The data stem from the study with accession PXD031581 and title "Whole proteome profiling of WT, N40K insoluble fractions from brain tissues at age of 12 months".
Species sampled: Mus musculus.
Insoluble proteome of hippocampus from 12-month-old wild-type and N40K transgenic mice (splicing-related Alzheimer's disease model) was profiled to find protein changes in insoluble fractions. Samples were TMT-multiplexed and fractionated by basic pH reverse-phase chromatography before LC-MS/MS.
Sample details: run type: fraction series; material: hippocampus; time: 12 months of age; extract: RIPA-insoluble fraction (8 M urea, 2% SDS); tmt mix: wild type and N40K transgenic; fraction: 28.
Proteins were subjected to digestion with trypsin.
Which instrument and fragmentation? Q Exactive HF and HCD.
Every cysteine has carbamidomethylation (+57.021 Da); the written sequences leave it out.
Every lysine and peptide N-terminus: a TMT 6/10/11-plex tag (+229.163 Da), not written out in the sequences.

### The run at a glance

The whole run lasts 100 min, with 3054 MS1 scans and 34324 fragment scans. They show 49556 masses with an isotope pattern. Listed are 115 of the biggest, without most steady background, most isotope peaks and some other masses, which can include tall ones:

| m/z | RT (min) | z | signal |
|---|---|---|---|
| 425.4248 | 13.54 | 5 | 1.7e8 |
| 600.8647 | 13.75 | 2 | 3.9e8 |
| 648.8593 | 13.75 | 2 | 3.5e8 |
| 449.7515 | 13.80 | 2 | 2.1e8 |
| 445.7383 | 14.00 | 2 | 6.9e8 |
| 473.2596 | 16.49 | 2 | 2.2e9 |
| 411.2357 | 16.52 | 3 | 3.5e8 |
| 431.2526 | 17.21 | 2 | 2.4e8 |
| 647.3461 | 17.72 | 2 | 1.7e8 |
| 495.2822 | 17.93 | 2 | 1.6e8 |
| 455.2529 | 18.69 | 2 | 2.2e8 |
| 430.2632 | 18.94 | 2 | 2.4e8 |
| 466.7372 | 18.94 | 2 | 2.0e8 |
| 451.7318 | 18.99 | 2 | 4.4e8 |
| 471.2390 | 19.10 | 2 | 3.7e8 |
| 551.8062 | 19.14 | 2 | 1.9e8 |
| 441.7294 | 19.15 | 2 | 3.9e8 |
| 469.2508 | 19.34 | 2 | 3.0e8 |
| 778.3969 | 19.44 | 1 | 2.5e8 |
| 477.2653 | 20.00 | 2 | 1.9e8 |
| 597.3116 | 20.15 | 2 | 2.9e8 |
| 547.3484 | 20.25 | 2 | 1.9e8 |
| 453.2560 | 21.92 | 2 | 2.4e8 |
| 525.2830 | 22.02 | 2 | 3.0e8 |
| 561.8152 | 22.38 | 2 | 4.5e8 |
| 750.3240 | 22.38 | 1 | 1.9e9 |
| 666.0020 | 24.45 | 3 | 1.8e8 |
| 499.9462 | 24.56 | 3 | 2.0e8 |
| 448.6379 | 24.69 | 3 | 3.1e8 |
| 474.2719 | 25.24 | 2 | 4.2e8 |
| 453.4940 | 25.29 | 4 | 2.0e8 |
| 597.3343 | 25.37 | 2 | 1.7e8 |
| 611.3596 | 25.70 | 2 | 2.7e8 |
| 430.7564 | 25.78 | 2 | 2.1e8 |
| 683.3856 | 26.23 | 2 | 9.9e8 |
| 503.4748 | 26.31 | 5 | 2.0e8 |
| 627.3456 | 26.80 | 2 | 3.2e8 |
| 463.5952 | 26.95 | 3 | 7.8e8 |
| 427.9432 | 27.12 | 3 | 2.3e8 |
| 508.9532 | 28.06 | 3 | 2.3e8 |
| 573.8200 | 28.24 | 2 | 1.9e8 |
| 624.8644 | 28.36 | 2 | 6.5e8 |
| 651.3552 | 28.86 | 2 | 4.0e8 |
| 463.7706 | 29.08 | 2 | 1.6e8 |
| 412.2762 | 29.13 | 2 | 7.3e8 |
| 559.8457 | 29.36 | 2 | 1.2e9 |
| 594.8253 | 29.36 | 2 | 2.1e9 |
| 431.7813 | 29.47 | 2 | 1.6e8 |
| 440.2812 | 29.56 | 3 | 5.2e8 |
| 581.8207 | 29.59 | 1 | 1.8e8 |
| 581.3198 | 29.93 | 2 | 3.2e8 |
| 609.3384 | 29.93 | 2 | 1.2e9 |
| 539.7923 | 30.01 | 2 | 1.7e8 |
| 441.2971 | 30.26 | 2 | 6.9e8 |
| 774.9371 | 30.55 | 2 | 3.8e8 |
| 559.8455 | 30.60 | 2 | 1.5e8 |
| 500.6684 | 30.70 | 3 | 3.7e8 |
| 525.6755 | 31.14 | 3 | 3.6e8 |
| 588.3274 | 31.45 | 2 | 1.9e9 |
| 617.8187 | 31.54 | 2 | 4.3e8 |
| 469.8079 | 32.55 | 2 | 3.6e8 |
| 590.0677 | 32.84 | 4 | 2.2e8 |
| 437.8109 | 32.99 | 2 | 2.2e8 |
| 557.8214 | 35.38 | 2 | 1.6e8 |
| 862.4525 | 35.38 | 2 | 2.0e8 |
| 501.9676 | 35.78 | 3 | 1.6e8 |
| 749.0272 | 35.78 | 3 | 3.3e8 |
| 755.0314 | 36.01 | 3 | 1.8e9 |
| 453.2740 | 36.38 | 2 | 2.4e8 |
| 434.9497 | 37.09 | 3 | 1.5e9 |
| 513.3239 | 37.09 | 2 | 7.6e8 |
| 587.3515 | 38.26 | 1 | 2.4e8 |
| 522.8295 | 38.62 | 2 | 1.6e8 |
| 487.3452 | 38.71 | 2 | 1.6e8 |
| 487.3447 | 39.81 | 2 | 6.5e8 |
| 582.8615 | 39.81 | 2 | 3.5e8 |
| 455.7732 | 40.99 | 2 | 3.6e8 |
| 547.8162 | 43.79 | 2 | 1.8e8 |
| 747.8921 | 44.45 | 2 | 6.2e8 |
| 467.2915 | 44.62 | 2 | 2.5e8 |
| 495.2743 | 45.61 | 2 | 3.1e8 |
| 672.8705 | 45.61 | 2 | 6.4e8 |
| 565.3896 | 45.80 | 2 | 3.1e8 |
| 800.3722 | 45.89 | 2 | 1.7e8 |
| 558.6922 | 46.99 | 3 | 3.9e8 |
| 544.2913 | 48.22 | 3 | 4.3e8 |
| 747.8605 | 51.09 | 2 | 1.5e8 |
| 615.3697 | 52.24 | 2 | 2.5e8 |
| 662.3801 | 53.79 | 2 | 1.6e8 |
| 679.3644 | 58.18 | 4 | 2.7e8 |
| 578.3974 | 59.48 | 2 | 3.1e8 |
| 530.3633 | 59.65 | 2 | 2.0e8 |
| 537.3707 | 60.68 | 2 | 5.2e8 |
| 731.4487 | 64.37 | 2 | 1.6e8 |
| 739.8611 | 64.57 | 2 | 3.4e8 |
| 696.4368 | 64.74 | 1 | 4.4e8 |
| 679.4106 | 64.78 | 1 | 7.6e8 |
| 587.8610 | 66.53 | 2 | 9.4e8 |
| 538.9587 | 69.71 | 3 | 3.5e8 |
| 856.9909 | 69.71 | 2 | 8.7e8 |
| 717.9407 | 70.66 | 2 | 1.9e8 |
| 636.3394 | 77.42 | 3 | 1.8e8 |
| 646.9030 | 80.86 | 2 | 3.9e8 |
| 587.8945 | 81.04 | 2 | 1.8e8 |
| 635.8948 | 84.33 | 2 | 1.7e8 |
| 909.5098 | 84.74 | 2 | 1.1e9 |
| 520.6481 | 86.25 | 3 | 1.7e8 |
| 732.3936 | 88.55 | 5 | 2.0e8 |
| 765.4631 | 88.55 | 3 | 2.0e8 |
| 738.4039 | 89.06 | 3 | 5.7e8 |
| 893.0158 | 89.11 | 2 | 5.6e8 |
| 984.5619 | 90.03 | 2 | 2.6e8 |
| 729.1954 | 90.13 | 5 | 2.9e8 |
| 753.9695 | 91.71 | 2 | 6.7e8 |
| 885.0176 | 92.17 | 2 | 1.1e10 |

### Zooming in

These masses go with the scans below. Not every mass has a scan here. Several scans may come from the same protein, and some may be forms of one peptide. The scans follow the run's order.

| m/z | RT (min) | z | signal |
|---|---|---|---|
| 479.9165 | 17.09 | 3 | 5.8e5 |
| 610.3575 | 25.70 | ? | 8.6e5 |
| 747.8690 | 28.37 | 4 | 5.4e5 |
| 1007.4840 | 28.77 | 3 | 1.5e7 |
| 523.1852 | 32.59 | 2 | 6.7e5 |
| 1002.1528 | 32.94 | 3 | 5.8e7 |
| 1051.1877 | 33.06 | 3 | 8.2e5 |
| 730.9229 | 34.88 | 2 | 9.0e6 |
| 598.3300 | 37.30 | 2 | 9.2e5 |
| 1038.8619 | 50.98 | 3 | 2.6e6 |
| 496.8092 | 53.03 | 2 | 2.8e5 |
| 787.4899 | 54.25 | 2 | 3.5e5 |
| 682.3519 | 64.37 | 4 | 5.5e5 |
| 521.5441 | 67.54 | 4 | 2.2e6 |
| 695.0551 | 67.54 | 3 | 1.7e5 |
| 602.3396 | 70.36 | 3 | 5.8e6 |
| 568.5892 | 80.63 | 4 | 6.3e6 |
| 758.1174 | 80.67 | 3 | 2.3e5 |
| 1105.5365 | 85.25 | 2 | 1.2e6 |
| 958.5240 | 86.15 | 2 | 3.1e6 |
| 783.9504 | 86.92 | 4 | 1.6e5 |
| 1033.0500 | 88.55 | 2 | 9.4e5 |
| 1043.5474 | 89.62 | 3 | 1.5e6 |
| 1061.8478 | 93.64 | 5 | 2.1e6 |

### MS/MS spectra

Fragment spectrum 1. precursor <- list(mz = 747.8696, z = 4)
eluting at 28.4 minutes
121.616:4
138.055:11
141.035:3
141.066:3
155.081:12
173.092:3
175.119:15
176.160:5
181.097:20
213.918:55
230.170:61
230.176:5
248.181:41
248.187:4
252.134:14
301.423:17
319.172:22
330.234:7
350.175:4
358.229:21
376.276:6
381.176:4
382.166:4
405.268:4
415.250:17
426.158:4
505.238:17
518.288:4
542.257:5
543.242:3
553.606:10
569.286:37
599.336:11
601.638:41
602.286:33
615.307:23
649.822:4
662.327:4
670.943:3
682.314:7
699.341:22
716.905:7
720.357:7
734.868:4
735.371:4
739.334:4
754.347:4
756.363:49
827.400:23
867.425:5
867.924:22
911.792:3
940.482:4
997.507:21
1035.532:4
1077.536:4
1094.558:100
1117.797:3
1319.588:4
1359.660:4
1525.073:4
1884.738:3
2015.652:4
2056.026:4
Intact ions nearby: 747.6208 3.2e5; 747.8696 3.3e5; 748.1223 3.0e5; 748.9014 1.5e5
Possible identities:
- QGPSGSSGERGPP[Oxidation]GPM[Oxidation]GPPGLAGPPGESGR, possible
- QGPSGSSGERGPP[Oxidation]GP[Oxidation]MGPPGLAGPPGESGR, unlikely
- QGPSGSSGERGPP[Oxidation]GPMGP[Oxidation]PGLAGPPGESGR, unlikely
Fragment matches, taking the likeliest candidate:
175.119 → y1
319.172 → y3
505.238 → y5
602.286 → y6
699.341 → y7
350.175 → y7^2+
756.363 → y8
827.400 → y9
940.482 → y10
997.507 → y11
1094.558 → y12
358.229 → b1
415.250 → b2
599.336 → b4
615.307 → b11^2+
720.357 → b13^2+
682.314 → y7-17
739.334 → y8-17
1077.536 → y12-17
330.234 → a1
155.081 → internal-GP
252.134 → internal-GPP
381.176 → internal-PPGE
230.170 → tag ion

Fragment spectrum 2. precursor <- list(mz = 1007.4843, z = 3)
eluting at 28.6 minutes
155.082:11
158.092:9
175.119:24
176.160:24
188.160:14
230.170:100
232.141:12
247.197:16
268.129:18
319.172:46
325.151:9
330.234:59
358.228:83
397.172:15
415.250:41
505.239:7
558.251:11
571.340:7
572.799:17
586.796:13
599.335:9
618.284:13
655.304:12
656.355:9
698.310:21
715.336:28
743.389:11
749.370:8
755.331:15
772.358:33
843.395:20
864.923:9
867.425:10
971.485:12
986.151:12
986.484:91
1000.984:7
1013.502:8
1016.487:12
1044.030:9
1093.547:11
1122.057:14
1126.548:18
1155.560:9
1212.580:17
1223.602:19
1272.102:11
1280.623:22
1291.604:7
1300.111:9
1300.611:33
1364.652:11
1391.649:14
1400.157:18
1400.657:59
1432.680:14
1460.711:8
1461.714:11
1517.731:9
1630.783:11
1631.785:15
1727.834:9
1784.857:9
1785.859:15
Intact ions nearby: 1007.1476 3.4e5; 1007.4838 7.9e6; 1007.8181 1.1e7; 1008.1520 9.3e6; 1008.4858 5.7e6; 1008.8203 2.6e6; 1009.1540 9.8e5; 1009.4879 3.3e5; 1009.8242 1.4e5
Possible identities:
- QGPSGSSGERGPP[Oxidation]GPM[Oxidation]GPP[Oxidation]GLAGPP[Oxidation]GESGR, possible
- QGPSGSSGERGPP[Oxidation]GP[Oxidation]MGPP[Oxidation]GLAGPP[Oxidation]GESGR, unlikely
- QGPSGSSGERGP[Oxidation]P[Oxidation]GPMGPP[Oxidation]GLAGPP[Oxidation]GESGR, unlikely
Fragment matches, taking the likeliest candidate:
175.119 → y1
232.141 → y2
319.172 → y3
505.239 → y5
618.284 → y6
715.336 → y7
772.358 → y8
843.395 → y9
1013.502 → y11
1126.548 → y12
1223.602 → y13
1280.623 → y14
358.228 → b1
415.250 → b2
599.335 → b4
656.355 → b5
743.389 → b6
1016.487 → b9
586.796 → b10^2+
158.092 → y1-17
698.310 → y7-17
755.331 → y8-17
1460.711 → y16-64
1517.731 → y17-64
1630.783 → y18-64
1727.834 → y19-64
1784.857 → y20-64
1155.560 → b10-17
1212.580 → b11-17
330.234 → a1
571.340 → a4
986.151 → p-64^3+
155.082 → internal-GP
268.129 → internal-GPP[Oxidation]
325.151 → internal-GPP[Oxidation]G
397.172 → internal-PP[Oxidation]GE
230.170 → tag ion
1461.714 → y16-64 isotope
1631.785 → y18-64 isotope
1785.859 → y20-64 isotope

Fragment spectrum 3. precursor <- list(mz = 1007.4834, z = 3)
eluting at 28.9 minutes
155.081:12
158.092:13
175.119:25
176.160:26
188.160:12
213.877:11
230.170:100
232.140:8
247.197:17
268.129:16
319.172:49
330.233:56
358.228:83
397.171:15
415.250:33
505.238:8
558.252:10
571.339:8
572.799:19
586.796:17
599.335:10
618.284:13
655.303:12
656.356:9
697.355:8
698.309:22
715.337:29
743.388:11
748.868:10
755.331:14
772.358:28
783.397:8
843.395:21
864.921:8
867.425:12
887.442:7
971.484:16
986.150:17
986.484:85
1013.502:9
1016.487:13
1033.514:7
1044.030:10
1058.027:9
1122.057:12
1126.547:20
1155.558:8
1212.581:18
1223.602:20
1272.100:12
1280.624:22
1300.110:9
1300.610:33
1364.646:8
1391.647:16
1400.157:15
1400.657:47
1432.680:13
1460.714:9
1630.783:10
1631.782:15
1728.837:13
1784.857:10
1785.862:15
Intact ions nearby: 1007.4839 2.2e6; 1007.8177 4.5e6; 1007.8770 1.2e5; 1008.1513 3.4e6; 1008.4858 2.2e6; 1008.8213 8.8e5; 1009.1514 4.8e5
Possible identities:
- QGPSGSSGERGPP[Oxidation]GPM[Oxidation]GPP[Oxidation]GLAGPP[Oxidation]GESGR, possible
- QGPSGSSGERGPP[Oxidation]GP[Oxidation]MGPP[Oxidation]GLAGPP[Oxidation]GESGR, unlikely
Fragment matches, taking the likeliest candidate:
175.119 → y1
232.140 → y2
319.172 → y3
505.238 → y5
618.284 → y6
715.337 → y7
772.358 → y8
843.395 → y9
1013.502 → y11
1126.547 → y12
1223.602 → y13
1280.624 → y14
358.228 → b1
415.250 → b2
599.335 → b4
656.356 → b5
743.388 → b6
887.442 → b8
1016.487 → b9
586.796 → b10^2+
748.868 → b14^2+
158.092 → y1-17
698.309 → y7-17
755.331 → y8-17
1460.714 → y16-64
1630.783 → y18-64
1784.857 → y20-64
1155.558 → b10-17
1212.581 → b11-17
330.233 → a1
571.339 → a4
986.150 → p-64^3+
155.081 → internal-GP
268.129 → internal-GPP[Oxidation]
397.171 → internal-PP[Oxidation]GE
230.170 → tag ion
1631.782 → y18-64 isotope
1785.862 → y20-64 isotope

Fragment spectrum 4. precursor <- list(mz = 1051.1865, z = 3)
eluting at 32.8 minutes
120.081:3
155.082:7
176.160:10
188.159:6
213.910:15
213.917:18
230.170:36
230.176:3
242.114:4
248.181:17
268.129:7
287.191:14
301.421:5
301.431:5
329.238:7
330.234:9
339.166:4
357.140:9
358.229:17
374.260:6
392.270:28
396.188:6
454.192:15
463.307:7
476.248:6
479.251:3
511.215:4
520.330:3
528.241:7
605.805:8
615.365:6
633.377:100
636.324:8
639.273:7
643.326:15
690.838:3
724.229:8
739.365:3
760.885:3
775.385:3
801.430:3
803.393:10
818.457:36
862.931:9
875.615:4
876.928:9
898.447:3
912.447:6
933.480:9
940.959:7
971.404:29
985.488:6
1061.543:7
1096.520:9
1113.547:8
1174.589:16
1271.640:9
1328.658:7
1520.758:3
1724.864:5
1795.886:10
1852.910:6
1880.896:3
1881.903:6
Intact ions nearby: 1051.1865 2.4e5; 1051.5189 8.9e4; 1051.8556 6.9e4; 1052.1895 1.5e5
Possible identities: no peptide assigned

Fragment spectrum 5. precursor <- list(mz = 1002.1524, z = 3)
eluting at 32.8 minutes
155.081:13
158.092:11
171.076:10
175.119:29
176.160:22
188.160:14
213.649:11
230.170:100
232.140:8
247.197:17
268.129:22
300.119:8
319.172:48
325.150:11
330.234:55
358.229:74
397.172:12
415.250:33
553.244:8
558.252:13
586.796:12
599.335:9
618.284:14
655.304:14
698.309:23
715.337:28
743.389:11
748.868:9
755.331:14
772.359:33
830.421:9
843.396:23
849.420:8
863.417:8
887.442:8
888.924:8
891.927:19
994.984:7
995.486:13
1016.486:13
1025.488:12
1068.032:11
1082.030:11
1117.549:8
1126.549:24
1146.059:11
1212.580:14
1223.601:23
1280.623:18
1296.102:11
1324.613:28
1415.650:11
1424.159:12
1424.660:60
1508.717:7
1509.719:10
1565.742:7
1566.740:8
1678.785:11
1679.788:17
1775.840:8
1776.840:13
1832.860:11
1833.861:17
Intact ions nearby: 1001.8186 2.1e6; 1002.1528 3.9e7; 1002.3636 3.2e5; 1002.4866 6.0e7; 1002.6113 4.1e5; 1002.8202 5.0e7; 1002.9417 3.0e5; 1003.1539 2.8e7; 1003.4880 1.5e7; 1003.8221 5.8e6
Possible identities:
- QGPSGSSGERGPP[Oxidation]GPMGPP[Oxidation]GLAGPP[Oxidation]GESGR, likely
Fragment matches:
175.119 → y1
232.140 → y2
319.172 → y3
618.284 → y6
715.337 → y7
772.359 → y8
843.396 → y9
1126.549 → y12
1223.601 → y13
1280.623 → y14
1508.717 → y16
1565.742 → y17
1678.785 → y18
1775.840 → y19
1832.860 → y20
994.984 → y21^2+
358.229 → b1
415.250 → b2
599.335 → b4
743.389 → b6
830.421 → b7
887.442 → b8
1016.486 → b9
586.796 → b10^2+
748.868 → b14^2+
158.092 → y1-17
698.309 → y7-17
755.331 → y8-17
995.486 → y11-18
1212.580 → b11-17
330.234 → a1
155.081 → internal-GP
171.076 → internal-P[Oxidation]G
268.129 → internal-GPP[Oxidation]
300.119 → internal-P[Oxidation]GE
325.150 → internal-GPP[Oxidation]G
397.172 → internal-PP[Oxidation]GE
553.244 → internal-PP[Oxidation]GPMG
230.170 → tag ion
1509.719 → y16 isotope
1566.740 → y17 isotope
1679.788 → y18 isotope
1776.840 → y19 isotope
1833.861 → y20 isotope

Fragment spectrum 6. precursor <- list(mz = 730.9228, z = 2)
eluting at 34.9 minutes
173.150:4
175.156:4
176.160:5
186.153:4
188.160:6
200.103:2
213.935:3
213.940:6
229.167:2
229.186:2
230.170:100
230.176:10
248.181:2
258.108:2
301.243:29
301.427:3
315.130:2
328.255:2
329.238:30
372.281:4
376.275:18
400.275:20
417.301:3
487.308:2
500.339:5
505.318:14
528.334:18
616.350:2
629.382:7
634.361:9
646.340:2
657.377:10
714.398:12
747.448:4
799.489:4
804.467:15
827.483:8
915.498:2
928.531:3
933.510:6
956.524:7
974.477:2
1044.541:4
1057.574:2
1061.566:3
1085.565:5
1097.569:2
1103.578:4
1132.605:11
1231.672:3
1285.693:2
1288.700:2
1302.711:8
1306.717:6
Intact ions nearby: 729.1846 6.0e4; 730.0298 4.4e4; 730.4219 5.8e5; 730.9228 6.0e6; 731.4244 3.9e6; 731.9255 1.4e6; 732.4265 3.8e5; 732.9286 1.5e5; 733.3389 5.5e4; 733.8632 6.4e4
Possible identities:
- VAQEGLEEK, confident
Fragment matches:
376.275 → y1
505.318 → y2
634.361 → y3
747.448 → y4
804.467 → y5
933.510 → y6
1061.566 → y7
1132.605 → y8
329.238 → b1
400.275 → b2
528.334 → b3
657.377 → b4
714.398 → b5
827.483 → b6
956.524 → b7
1085.565 → b8
487.308 → y2-18
616.350 → y3-18
915.498 → y6-18
1044.541 → y7-17
301.243 → a1
372.281 → a2
500.339 → a3
629.382 → a4
799.489 → a6
928.531 → a7
1057.574 → a8
200.103 → internal-AQ
258.108 → internal-QE
315.130 → internal-QEG
230.170 → tag ion

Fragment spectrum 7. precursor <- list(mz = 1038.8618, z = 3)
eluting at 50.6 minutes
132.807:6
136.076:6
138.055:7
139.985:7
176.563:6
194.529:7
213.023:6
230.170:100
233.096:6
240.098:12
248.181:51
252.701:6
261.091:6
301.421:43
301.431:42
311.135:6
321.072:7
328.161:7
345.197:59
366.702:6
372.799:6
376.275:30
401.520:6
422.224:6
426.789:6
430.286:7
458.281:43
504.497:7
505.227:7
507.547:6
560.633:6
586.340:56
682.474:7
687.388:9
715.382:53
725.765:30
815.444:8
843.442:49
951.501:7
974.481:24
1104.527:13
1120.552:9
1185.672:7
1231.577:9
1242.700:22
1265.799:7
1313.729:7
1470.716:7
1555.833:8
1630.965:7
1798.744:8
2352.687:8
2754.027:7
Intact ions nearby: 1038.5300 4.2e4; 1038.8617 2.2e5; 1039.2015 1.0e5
Possible identities:
- DLQEQMEQAQQGGQAGPGQEELRK via the M+1 peak, probable
Fragment matches:
376.275 → y1
1185.672 → y8
1242.700 → y9
1313.729 → y10
1555.833 → y13
345.197 → b1
458.281 → b2
586.340 → b3
715.382 → b4
843.442 → b5
974.481 → b6
1231.577 → b8
430.286 → a2
687.388 → a4
815.444 → a5
233.096 → internal-ME-28
261.091 → internal-ME
328.161 → internal-QAQ
230.170 → tag ion

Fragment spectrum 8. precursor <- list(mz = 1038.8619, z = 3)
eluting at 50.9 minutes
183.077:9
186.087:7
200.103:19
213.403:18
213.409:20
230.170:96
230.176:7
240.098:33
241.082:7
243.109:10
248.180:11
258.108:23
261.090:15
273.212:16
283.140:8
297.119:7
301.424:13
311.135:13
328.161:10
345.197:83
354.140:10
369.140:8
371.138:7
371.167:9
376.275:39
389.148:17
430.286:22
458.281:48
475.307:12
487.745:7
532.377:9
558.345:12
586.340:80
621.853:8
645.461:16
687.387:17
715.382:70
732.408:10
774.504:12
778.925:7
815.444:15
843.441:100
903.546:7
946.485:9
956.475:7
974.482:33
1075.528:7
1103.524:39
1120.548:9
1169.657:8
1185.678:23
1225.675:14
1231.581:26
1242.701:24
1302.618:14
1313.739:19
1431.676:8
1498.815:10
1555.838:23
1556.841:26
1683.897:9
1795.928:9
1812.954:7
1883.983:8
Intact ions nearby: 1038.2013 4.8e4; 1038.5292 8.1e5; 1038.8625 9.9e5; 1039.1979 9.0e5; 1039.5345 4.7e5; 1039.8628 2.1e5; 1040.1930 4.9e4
Possible identities:
- DLQEQMEQAQQGGQAGPGQEELRK via the M+1 peak, likely
- DLQEQMEQAQ[Deamidated]QGGQAGPGQEELRK, unlikely
Fragment matches, taking the likeliest candidate:
376.275 → y1
532.377 → y2
645.461 → y3
774.504 → y4
903.546 → y5
1185.678 → y8
1242.701 → y9
621.853 → y9^2+
1313.739 → y10
1498.815 → y12
1555.838 → y13
1683.897 → y14
345.197 → b1
458.281 → b2
586.340 → b3
715.382 → b4
843.441 → b5
974.482 → b6
1103.524 → b7
1231.581 → b8
1302.618 → b9
1225.675 → y9-17
956.475 → b6-18
430.286 → a2
558.345 → a3
687.387 → a4
815.444 → a5
946.485 → a6
1075.528 → a7
186.087 → internal-QG
200.103 → internal-QA
240.098 → internal-QE-18
243.109 → internal-QGG
258.108 → internal-QE
261.090 → internal-ME
283.140 → internal-PGQ
328.161 → internal-QAQ
371.138 → internal-EQM-18
371.167 → internal-QQGG
389.148 → internal-EQM
230.170 → tag ion
1556.841 → y13 isotope

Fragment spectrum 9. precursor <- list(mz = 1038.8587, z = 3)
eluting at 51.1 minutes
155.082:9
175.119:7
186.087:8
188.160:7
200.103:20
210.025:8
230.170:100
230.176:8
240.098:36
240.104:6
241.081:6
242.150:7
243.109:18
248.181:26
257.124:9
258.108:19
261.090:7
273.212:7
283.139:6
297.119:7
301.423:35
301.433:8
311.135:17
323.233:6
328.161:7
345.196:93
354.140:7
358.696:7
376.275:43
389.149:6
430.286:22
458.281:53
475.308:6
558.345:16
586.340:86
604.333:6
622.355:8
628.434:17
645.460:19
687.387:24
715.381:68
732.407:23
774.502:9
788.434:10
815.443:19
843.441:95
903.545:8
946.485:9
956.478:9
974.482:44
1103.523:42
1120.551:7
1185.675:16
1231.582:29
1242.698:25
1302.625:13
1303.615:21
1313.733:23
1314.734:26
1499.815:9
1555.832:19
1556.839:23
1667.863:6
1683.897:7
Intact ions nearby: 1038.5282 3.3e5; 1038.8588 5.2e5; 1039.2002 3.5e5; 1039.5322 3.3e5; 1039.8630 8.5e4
Possible identities:
- DLQEQMEQAQQGGQAGPGQEELRK via the M+1 peak, possible
- DLQEQMEQAQ[Deamidated]QGGQAGPGQEELRK, unlikely
- DLQEQMEQAQQGGQ[Deamidated]AGPGQEELRK, unlikely
- DLQEQMEQAQQ[Deamidated]GGQAGPGQEELRK, unlikely
Fragment matches, taking the likeliest candidate:
376.275 → y1
645.460 → y3
323.233 → y3^2+
774.502 → y4
903.545 → y5
1185.675 → y8
1242.698 → y9
1313.733 → y10
1555.832 → y13
1683.897 → y14
345.196 → b1
458.281 → b2
586.340 → b3
715.381 → b4
843.441 → b5
974.482 → b6
1103.523 → b7
1231.582 → b8
1302.625 → b9
628.434 → y3-17
956.478 → b6-18
430.286 → a2
558.345 → a3
687.387 → a4
815.443 → a5
946.485 → a6
155.082 → internal-GP
186.087 → internal-QG
200.103 → internal-QA
240.098 → internal-QE-18
242.150 → internal-LQ
243.109 → internal-QGG
257.124 → internal-QQ
258.108 → internal-QE
261.090 → internal-ME
283.139 → internal-PGQ
328.161 → internal-QAQ
389.149 → internal-EQM
230.170 → tag ion
1314.734 → y10 isotope
1556.839 → y13 isotope

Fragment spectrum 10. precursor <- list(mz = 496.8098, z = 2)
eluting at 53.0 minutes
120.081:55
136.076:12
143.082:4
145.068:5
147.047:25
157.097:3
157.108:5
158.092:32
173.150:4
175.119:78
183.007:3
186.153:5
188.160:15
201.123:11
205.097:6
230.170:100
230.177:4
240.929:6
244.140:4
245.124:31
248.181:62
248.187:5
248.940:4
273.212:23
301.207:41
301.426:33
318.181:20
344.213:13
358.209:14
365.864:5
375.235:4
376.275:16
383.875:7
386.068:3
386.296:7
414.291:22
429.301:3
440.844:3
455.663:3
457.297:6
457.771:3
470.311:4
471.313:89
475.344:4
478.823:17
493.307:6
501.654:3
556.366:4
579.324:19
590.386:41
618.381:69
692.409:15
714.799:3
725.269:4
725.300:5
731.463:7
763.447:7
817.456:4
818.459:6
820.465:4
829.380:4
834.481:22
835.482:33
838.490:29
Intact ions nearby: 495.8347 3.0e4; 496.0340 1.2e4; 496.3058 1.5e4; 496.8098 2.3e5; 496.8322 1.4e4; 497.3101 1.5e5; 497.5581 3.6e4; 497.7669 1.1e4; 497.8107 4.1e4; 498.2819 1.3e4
Possible identities:
- AIGFLSR, confident
Fragment matches:
175.119 → y1
375.235 → y3
579.324 → y5
692.409 → y6
301.207 → b1
414.291 → b2
471.313 → b3
618.381 → b4
731.463 → b5
157.108 → y1-18
158.092 → y1-17
244.140 → y2-18
245.124 → y2-17
358.209 → y3-17
273.212 → a1
386.296 → a2
590.386 → a4
201.123 → internal-LS
205.097 → internal-GF
318.181 → internal-IGF
120.081 → Imm-F
230.170 → tag ion

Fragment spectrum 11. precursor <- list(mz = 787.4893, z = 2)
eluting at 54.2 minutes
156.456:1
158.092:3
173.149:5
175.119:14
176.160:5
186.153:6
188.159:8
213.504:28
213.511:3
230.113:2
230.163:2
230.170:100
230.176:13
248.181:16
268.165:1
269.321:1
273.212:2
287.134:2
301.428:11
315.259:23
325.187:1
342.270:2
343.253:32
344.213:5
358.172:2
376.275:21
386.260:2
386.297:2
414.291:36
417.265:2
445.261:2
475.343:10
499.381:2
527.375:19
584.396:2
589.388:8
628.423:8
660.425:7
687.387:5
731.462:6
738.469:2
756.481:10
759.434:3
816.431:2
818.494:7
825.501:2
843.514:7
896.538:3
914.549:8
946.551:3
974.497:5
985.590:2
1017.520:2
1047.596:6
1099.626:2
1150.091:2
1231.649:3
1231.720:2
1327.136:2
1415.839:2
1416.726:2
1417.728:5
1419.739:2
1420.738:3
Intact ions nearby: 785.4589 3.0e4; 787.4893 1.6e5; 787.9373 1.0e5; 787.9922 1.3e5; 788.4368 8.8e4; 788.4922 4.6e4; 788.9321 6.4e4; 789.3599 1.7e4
Possible identities:
- IALTQSAANVK, confident
Fragment matches:
376.275 → y1
475.343 → y2
589.388 → y3
660.425 → y4
731.462 → y5
818.494 → y6
946.551 → y7
1047.596 → y8
1231.720 → y10
343.253 → b1
414.291 → b2
527.375 → b3
628.423 → b4
756.481 → b5
843.514 → b6
914.549 → b7
985.590 → b8
1099.626 → b9
738.469 → b5-18
825.501 → b6-18
896.538 → b7-18
315.259 → a1
386.297 → a2
499.381 → a3
230.113 → internal-TQ
287.134 → internal-QSA
358.172 → internal-QSAA
230.170 → tag ion
Probable co-eluting peptide: NTIEETGILAER (2+), giving y1 175.119, b2 445.261, b4 687.387, y7 759.434, b5 816.431, b7 974.497, y9 1017.520, y11 1231.649

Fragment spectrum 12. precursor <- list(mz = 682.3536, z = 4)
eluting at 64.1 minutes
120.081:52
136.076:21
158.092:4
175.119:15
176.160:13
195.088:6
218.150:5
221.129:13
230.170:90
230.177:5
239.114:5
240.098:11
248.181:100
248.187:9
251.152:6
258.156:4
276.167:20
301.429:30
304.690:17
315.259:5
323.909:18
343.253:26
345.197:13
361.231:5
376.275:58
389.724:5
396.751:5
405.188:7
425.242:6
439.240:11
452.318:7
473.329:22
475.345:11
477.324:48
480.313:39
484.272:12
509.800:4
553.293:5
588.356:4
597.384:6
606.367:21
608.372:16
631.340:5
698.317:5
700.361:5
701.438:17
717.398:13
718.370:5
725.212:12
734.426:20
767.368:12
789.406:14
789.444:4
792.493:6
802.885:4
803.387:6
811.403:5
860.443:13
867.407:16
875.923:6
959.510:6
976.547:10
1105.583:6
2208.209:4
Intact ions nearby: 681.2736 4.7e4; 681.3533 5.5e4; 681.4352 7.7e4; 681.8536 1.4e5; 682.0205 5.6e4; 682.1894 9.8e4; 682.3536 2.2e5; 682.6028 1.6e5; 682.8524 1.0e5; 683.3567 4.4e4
Possible identities:
- DRFSAAVEECRAELEQETK, confident
Fragment matches:
376.275 → y1
477.324 → y2
606.367 → y3
734.426 → y4
345.197 → b1
251.152 → b2^2+
439.240 → b6^2+
976.547 → b7
1105.583 → b8
553.293 → b8^2+
811.403 → b12^2+
875.923 → b13^2+
588.356 → y3-18
484.272 → b2-17
631.340 → b3-17
718.370 → b4-17
789.406 → b5-17
860.443 → b6-17
959.510 → b7-17
767.368 → b11-17^2+
802.885 → b12-17^2+
867.407 → b13-17^2+
120.081 → Imm-F
230.170 → tag ion
803.387 → b12-17^2+ isotope

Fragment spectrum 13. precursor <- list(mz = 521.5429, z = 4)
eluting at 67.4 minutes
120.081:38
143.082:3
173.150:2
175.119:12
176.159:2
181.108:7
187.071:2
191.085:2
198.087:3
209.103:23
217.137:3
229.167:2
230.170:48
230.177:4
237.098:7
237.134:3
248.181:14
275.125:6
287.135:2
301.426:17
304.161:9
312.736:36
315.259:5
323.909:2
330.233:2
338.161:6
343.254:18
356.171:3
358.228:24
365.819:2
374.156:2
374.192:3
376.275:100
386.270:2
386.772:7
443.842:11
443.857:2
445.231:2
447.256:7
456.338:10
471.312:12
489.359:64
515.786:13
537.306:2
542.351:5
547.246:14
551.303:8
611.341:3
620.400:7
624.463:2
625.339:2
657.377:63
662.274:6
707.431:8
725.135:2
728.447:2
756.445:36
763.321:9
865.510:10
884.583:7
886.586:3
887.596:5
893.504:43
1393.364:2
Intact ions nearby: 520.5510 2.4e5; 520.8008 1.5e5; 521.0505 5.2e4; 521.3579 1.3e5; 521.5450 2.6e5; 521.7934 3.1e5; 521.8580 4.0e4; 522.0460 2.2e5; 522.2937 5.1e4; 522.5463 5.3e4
Possible identities:
- QIADVHHAFQSMIK, confident
Fragment matches:
376.275 → y1
489.359 → y2
620.400 → y3
707.431 → y4
358.228 → b1
471.312 → b2
542.351 → b3
657.377 → b4
756.445 → b5
893.504 → b6
447.256 → b6^2+
515.786 → b7^2+
551.303 → b8^2+
330.233 → a1
728.447 → a5
865.510 → a6
181.108 → internal-HA-28
187.071 → internal-AD
209.103 → internal-HA
237.134 → internal-VH
275.125 → internal-HH
356.171 → internal-HAF
374.192 → internal-VHH
445.231 → internal-VHHA
120.081 → Imm-F
230.170 → tag ion

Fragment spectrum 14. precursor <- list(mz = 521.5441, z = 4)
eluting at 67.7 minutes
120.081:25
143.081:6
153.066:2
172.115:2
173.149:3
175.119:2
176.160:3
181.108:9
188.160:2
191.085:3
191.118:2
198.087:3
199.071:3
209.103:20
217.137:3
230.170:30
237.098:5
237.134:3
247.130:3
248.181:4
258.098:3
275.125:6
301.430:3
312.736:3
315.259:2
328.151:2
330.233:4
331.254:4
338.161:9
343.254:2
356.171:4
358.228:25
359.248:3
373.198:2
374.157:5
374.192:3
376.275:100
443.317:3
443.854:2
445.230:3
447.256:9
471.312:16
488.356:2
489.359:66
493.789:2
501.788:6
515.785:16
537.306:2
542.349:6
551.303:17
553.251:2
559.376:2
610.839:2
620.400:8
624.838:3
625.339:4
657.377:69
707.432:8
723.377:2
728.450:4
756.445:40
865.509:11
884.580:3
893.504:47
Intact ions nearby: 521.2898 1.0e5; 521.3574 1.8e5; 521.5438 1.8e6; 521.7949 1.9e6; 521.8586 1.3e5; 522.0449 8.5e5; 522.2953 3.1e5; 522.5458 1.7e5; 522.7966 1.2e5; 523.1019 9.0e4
Same precursor as scan 13 and at about the same time. Shared peaks include scan 13's b6, b6^2+, b7^2+, b8^2+, y1, y2, y3 and y4.
Possible identities:
- QIADVHHAFQSMIK, confident
Fragment matches:
376.275 → y1
489.359 → y2
620.400 → y3
707.432 → y4
358.228 → b1
471.312 → b2
542.349 → b3
657.377 → b4
756.445 → b5
893.504 → b6
447.256 → b6^2+
515.785 → b7^2+
551.303 → b8^2+
624.838 → b9^2+
359.248 → y1-17
723.377 → b11-18^2+
330.233 → a1
443.317 → a2
728.450 → a5
865.509 → a6
181.108 → internal-HA-28
209.103 → internal-HA
237.134 → internal-VH
247.130 → internal-HH-28
275.125 → internal-HH
356.171 → internal-HAF
374.192 → internal-VHH
445.230 → internal-VHHA
120.081 → Imm-F
230.170 → tag ion
625.339 → b9^2+ isotope

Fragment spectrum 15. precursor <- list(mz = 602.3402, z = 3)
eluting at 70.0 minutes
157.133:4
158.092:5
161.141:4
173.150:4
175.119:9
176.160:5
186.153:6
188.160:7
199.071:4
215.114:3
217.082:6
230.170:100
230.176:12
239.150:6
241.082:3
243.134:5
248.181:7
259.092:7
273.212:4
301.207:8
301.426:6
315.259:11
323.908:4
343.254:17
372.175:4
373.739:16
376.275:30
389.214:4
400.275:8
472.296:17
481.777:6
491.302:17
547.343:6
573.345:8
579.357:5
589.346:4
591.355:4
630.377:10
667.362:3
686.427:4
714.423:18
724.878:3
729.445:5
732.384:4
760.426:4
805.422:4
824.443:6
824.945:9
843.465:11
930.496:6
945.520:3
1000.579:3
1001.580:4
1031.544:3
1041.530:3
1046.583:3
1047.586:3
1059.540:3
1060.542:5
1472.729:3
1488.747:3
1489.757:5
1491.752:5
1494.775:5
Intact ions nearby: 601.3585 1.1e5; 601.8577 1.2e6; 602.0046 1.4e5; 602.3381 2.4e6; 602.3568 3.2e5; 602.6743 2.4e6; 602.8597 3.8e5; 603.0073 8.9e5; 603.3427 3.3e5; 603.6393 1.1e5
Possible identities:
- IEELESEVRDK, confident
Fragment matches:
376.275 → y1
491.302 → y2
373.739 → y4^2+
481.777 → y6^2+
667.362 → y9^2+
343.254 → b1
472.296 → b2
714.423 → b4
843.465 → b5
930.496 → b6
1059.540 → b7
630.377 → y3-17
729.445 → y4-17
945.520 → y6-17
1041.530 → b7-18
315.259 → a1
573.345 → a3
686.427 → a4
1031.544 → a7
372.175 → internal-EEL
230.170 → tag ion

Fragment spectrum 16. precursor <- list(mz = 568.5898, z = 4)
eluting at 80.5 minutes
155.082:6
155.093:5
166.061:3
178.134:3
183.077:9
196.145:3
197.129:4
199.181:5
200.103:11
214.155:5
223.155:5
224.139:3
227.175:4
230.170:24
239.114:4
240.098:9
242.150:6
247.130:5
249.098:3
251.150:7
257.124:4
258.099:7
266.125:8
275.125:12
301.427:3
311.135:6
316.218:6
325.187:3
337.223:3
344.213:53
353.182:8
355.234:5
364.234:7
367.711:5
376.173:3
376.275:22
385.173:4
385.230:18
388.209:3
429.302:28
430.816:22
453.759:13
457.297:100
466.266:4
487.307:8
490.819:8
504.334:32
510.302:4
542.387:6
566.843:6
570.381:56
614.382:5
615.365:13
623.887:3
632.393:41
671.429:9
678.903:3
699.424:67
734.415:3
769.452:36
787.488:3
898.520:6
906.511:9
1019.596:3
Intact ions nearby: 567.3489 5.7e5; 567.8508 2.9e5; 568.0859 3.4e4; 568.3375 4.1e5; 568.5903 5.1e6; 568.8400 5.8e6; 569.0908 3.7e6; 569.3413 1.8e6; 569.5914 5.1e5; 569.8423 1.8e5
Possible identities:
- NLLEAQQLLLHHQQK, confident
Fragment matches:
376.275 → y1
504.334 → y2
632.393 → y3
769.452 → y4
385.230 → y4^2+
906.511 → y5
453.759 → y5^2+
1019.596 → y6
510.302 → y6^2+
566.843 → y7^2+
344.213 → b1
457.297 → b2
570.381 → b3
699.424 → b4
898.520 → b6
487.307 → y2-17
614.382 → y3-18
615.365 → y3-17
678.903 → y9-17^2+
316.218 → a1
429.302 → a2
542.387 → a3
671.429 → a4
199.181 → internal-LL-28
200.103 → internal-AQ
214.155 → internal-QL-28
223.155 → internal-LH-28
227.175 → internal-LL
242.150 → internal-QL
247.130 → internal-HH-28
251.150 → internal-LH
257.124 → internal-QQ
266.125 → internal-HQ
275.125 → internal-HH
355.234 → internal-QLL
364.234 → internal-LLH
388.209 → internal-LHH
230.170 → tag ion

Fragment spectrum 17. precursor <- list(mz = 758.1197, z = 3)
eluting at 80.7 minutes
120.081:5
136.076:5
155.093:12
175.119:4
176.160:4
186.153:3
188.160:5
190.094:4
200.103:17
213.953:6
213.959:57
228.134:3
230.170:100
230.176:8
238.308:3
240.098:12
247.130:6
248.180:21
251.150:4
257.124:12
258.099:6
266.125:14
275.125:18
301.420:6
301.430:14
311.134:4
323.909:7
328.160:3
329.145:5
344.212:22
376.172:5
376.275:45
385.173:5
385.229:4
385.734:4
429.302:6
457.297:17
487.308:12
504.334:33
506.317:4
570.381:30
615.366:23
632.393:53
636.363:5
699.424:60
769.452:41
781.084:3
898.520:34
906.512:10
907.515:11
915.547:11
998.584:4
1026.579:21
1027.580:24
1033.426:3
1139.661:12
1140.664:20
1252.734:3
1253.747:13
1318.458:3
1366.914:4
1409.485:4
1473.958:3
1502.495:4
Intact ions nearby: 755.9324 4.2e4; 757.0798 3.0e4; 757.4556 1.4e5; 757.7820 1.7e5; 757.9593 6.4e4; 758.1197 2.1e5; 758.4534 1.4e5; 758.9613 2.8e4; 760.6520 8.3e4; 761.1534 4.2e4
Possible identities:
- NLLEAQQLLLHHQQK via the M+1 peak, confident
Fragment matches:
376.275 → y1
504.334 → y2
632.393 → y3
769.452 → y4
385.229 → y4^2+
906.512 → y5
344.212 → b1
457.297 → b2
570.381 → b3
699.424 → b4
898.520 → b6
1026.579 → b7
1139.661 → b8
487.308 → y2-17
615.366 → y3-17
429.302 → a2
998.584 → a7
200.103 → internal-AQ
247.130 → internal-HH-28
251.150 → internal-LH
257.124 → internal-QQ
266.125 → internal-HQ
275.125 → internal-HH
311.134 → internal-EAQ-18
328.160 → internal-AQQ
329.145 → internal-EAQ
230.170 → tag ion
385.734 → y4^2+ isotope
907.515 → y5 isotope
1027.580 → b7 isotope
1140.664 → b8 isotope

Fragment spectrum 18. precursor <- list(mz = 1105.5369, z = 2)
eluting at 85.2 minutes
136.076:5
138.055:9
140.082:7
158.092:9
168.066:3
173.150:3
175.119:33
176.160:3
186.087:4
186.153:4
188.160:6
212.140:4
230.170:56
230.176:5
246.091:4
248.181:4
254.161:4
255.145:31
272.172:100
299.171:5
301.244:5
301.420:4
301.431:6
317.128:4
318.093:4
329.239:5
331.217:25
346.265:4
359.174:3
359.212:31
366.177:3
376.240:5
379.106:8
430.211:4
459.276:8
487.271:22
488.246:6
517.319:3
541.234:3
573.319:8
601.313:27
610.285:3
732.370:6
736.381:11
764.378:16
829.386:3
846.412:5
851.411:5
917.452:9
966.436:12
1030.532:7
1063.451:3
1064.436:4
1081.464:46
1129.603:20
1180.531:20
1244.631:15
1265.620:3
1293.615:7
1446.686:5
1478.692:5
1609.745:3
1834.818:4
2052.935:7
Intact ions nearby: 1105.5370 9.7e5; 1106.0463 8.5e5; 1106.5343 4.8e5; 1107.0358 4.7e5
Possible identities:
- EQNYSDDVLANMISEPR, confident
Fragment matches:
175.119 → y1
272.172 → y2
488.246 → y4
732.370 → y6
846.412 → y7
917.452 → y8
1030.532 → y9
1129.603 → y10
1244.631 → y11
1446.686 → y13
359.212 → b1
487.271 → b2
601.313 → b3
764.378 → b4
851.411 → b5
966.436 → b6
1081.464 → b7
1180.531 → b8
1293.615 → b9
1478.692 → b11
1609.745 → b12
158.092 → y1-17
254.161 → y2-18
255.145 → y2-17
829.386 → y7-17
1834.818 → y16-17
1063.451 → b7-18
1064.436 → b7-17
331.217 → a1
459.276 → a2
573.319 → a3
736.381 → a4
1265.620 → a9
186.087 → internal-AN
246.091 → internal-NM
299.171 → internal-LAN
317.128 → internal-ANM
318.093 → internal-SDD
359.174 → internal-NMI
430.211 → internal-LANM
136.076 → Imm-Y
230.170 → tag ion

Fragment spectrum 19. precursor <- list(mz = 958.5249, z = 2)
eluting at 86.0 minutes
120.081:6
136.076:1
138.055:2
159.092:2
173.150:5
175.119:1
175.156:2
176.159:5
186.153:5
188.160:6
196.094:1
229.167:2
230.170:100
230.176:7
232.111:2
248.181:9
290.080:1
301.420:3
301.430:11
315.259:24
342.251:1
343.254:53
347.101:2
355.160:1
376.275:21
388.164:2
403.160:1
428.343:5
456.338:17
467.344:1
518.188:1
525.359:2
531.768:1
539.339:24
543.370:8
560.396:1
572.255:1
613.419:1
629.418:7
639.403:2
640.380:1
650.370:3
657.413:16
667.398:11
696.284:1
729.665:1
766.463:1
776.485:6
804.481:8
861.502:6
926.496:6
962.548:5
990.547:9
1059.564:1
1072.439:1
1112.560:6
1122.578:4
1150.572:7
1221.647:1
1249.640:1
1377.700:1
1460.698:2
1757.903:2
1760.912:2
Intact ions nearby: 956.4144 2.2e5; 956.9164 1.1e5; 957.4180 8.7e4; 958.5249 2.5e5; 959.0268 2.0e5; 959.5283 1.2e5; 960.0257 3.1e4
Possible identities:
- LLSNFGECVQYK, confident
Fragment matches:
376.275 → y1
539.339 → y2
667.398 → y3
766.463 → y4
926.496 → y5
1112.560 → y7
1460.698 → y10
343.254 → b1
456.338 → b2
543.370 → b3
657.413 → b4
804.481 → b5
861.502 → b6
990.547 → b7
1150.572 → b8
1249.640 → b9
1377.700 → b10
650.370 → y3-17
525.359 → b3-18
639.403 → b4-18
640.380 → b4-17
315.259 → a1
428.343 → a2
629.418 → a4
776.485 → a5
962.548 → a7
1122.578 → a8
1221.647 → a9
290.080 → internal-EC
347.101 → internal-GEC
388.164 → internal-CVQ
120.081 → Imm-F
136.076 → Imm-Y
230.170 → tag ion

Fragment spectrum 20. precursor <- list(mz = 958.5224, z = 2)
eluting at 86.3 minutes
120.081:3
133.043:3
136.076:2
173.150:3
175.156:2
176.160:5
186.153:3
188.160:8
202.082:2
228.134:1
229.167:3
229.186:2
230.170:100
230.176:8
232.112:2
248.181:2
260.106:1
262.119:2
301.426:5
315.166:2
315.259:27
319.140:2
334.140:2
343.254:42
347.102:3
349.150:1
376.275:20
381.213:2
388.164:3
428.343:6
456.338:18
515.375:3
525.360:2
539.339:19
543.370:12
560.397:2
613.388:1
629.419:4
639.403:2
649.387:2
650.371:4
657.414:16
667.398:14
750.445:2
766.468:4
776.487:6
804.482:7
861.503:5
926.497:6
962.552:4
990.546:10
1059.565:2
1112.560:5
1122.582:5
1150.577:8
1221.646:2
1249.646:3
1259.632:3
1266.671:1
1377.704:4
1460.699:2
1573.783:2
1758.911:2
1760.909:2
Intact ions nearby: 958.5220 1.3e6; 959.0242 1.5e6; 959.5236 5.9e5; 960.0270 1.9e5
The same precursor as scan 19 and at about the same time. Recurring here: that scan's b10, y1, y2, y3, y4, y5, y7 and y10.
Possible identities:
- LLSNFGECVQYK, confident
Fragment matches:
376.275 → y1
539.339 → y2
667.398 → y3
766.468 → y4
926.497 → y5
1112.560 → y7
1259.632 → y8
1460.699 → y10
1573.783 → y11
343.254 → b1
456.338 → b2
543.370 → b3
657.414 → b4
804.482 → b5
861.503 → b6
990.546 → b7
1150.577 → b8
1249.646 → b9
1377.704 → b10
649.387 → y3-18
650.371 → y3-17
525.360 → b3-18
639.403 → b4-18
315.259 → a1
428.343 → a2
515.375 → a3
629.419 → a4
776.487 → a5
962.552 → a7
1122.582 → a8
1221.646 → a9
202.082 → internal-SN
228.134 → internal-VQ
232.112 → internal-CV-28
260.106 → internal-CV
262.119 → internal-NF
315.166 → internal-LSN
319.140 → internal-NFG
334.140 → internal-FGE
347.102 → internal-GEC
349.150 → internal-SNF
388.164 → internal-CVQ
120.081 → Imm-F
133.043 → Imm-C(cam)
136.076 → Imm-Y
230.170 → tag ion

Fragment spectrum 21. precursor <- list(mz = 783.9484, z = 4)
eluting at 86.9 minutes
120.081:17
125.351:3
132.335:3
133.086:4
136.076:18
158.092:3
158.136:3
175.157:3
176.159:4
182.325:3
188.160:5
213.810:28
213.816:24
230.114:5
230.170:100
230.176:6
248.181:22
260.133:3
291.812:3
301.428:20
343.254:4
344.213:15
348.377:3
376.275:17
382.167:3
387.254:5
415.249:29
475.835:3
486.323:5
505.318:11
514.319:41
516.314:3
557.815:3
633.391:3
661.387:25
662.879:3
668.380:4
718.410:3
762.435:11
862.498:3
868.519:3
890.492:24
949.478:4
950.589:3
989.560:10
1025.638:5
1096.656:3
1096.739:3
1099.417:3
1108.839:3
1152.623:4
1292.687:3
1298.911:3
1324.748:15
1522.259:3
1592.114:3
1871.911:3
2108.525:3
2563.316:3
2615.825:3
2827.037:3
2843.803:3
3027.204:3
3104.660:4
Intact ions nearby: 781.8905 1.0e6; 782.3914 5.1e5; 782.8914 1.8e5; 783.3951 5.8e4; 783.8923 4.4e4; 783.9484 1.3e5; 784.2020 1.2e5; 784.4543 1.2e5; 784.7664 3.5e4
Possible identities:
- NAVFTQVYEGLKPSDKYEK, confident
Fragment matches:
376.275 → y1
505.318 → y2
668.380 → y3
1025.638 → y4
1324.748 → y7
662.879 → y7^2+
344.213 → b1
415.249 → b2
514.319 → b3
661.387 → b4
762.435 → b5
890.492 → b6
989.560 → b7
1152.623 → b8
387.254 → a2
486.323 → a3
633.391 → a4
862.498 → a6
230.114 → internal-TQ
949.478 → internal-PSDKYE
120.081 → Imm-F
136.076 → Imm-Y
230.170 → tag ion

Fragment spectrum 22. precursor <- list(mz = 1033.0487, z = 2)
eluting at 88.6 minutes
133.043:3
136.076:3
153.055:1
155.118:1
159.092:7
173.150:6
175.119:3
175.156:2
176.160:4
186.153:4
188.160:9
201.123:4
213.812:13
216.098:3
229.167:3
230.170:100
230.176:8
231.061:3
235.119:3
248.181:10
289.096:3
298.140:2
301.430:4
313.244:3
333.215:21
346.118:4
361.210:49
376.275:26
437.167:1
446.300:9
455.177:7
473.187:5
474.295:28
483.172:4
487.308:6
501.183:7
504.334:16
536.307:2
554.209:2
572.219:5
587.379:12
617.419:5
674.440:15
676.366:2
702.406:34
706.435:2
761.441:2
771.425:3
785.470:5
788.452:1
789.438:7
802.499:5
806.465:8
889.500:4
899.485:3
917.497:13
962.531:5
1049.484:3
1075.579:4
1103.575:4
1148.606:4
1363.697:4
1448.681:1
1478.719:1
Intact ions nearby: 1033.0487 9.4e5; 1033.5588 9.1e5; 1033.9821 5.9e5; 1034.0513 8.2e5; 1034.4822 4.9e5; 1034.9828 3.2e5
Possible identities:
- MILDSQWCQGLQK, probable
Fragment matches:
376.275 → y1
504.334 → y2
617.419 → y3
674.440 → y4
802.499 → y5
962.531 → y6
1148.606 → y7
1363.697 → y9
1478.719 → y10
361.210 → b1
474.295 → b2
587.379 → b3
702.406 → b4
789.438 → b5
917.497 → b6
1103.575 → b7
1448.681 → b10
487.308 → y2-17
785.470 → y5-17
771.425 → b5-18
899.485 → b6-18
333.215 → a1
446.300 → a2
761.441 → a5
889.500 → a6
1075.579 → a7
216.098 → internal-SQ
289.096 → internal-CQ
346.118 → internal-CQG
133.043 → Imm-C(cam)
159.092 → Imm-W
230.170 → tag ion

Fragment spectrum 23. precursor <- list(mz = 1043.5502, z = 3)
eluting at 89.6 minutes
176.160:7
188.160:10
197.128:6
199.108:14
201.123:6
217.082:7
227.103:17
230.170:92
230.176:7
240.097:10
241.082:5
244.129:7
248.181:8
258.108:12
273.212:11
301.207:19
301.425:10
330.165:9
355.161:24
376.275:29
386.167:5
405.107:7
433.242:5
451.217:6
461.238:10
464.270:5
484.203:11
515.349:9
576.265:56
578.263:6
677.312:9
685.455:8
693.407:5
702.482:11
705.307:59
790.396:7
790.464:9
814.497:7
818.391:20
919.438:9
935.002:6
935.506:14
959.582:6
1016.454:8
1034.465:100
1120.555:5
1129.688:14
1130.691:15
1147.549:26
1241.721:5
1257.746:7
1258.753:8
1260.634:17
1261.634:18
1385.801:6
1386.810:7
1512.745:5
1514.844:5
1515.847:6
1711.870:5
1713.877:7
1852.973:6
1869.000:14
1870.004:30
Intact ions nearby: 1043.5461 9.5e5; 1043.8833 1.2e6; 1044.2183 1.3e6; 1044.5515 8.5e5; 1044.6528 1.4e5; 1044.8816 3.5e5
Possible identities:
- ACDELTDILPEQEQQGLQEAVRK, confident
Fragment matches:
376.275 → y1
702.482 → y4
959.582 → y6
1129.688 → y8
1257.746 → y9
1385.801 → y10
693.407 → y10^2+
1514.844 → y11
1869.000 → y14
935.002 → y14^2+
301.207 → b1
461.238 → b2
576.265 → b3
705.307 → b4
818.391 → b5
919.438 → b6
1034.465 → b7
1147.549 → b8
1260.634 → b9
515.349 → y2-17
685.455 → y4-17
814.497 → y5-17
1016.454 → b7-18
273.212 → a1
433.242 → a2
677.312 → a4
790.396 → a5
199.108 → internal-PE-28
217.082 → internal-TD
227.103 → internal-PE
240.097 → internal-EQ-18
258.108 → internal-EQ
330.165 → internal-LTD
355.161 → internal-PEQ
386.167 → internal-QEQ
405.107 → internal-CDE
484.203 → internal-PEQE
230.170 → tag ion
1130.691 → y8 isotope
1258.753 → y9 isotope
1261.634 → b9 isotope
1386.810 → y10 isotope
1515.847 → y11 isotope
1870.004 → y14 isotope

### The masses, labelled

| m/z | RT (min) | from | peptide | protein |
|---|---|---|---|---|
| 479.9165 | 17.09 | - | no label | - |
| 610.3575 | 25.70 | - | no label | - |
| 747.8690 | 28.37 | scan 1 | QGPSGSSGERGPP[Oxidation]GPM[Oxidation]GPPGLAGPPGESGR (only a guess) | Col1a1, if the peptide is right |
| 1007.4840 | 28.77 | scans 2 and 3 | QGPSGSSGERGPP[Oxidation]GPM[Oxidation]GPP[Oxidation]GLAGPP[Oxidation]GESGR (only a guess) | Col1a1, if the peptide is right |
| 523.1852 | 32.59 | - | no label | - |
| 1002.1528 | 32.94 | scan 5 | QGPSGSSGERGPP[Oxidation]GPMGPP[Oxidation]GLAGPP[Oxidation]GESGR (uncertain) | Col1a1, if the peptide is right |
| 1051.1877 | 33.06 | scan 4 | no label | - |
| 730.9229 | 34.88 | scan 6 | VAQEGLEEK | Syne1 |
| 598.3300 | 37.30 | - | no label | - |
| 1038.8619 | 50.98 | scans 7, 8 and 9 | DLQEQMEQAQQGGQAGPGQEELRK via the M+1 peak | Syne1 |
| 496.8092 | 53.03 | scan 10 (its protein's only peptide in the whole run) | AIGFLSR | Tmem186 (rests on one peptide) |
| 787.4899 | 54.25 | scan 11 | IALTQSAANVK | Homer2 |
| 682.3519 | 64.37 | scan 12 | DRFSAAVEECRAELEQETK | Syne1 |
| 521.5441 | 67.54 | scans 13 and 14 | QIADVHHAFQSMIK | Syne1 |
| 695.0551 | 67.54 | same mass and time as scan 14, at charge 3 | QIADVHHAFQSMIK | Syne1 |
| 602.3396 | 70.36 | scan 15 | IEELESEVRDK | Homer2 |
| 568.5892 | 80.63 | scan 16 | NLLEAQQLLLHHQQK | Syne1 |
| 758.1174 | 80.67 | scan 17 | NLLEAQQLLLHHQQK via the M+1 peak | Syne1 |
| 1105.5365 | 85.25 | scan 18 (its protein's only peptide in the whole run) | EQNYSDDVLANMISEPR | App (rests on one peptide) |
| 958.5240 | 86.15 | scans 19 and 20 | LLSNFGECVQYK | Syne1 |
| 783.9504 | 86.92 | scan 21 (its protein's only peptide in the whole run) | NAVFTQVYEGLKPSDKYEK | Hectd3 (rests on one peptide) |
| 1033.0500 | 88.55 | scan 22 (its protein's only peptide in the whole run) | MILDSQWCQGLQK | Magi3 (rests on one peptide) |
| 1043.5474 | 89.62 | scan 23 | ACDELTDILPEQEQQGLQEAVRK | Syne1 |
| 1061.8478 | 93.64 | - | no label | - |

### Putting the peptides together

- Scans 6, 7, 8, 9, 12, 13, 14, 16, 17, 19, 20 and 23: 7 peptides of Nesprin-1 (Syne1, Q6ZWR6). These scans cover residues 900-913, 945-953, 981-1003, 1029-1047, 1227-1238, 1267-1281 and 1291-1314 of its 8799 residues.
- Scans 11 and 15: 2 peptides of Homer protein homolog 2 (Homer2, Q9QWW1). These scans cover residues 171-181 and 253-263 of its 354 residues.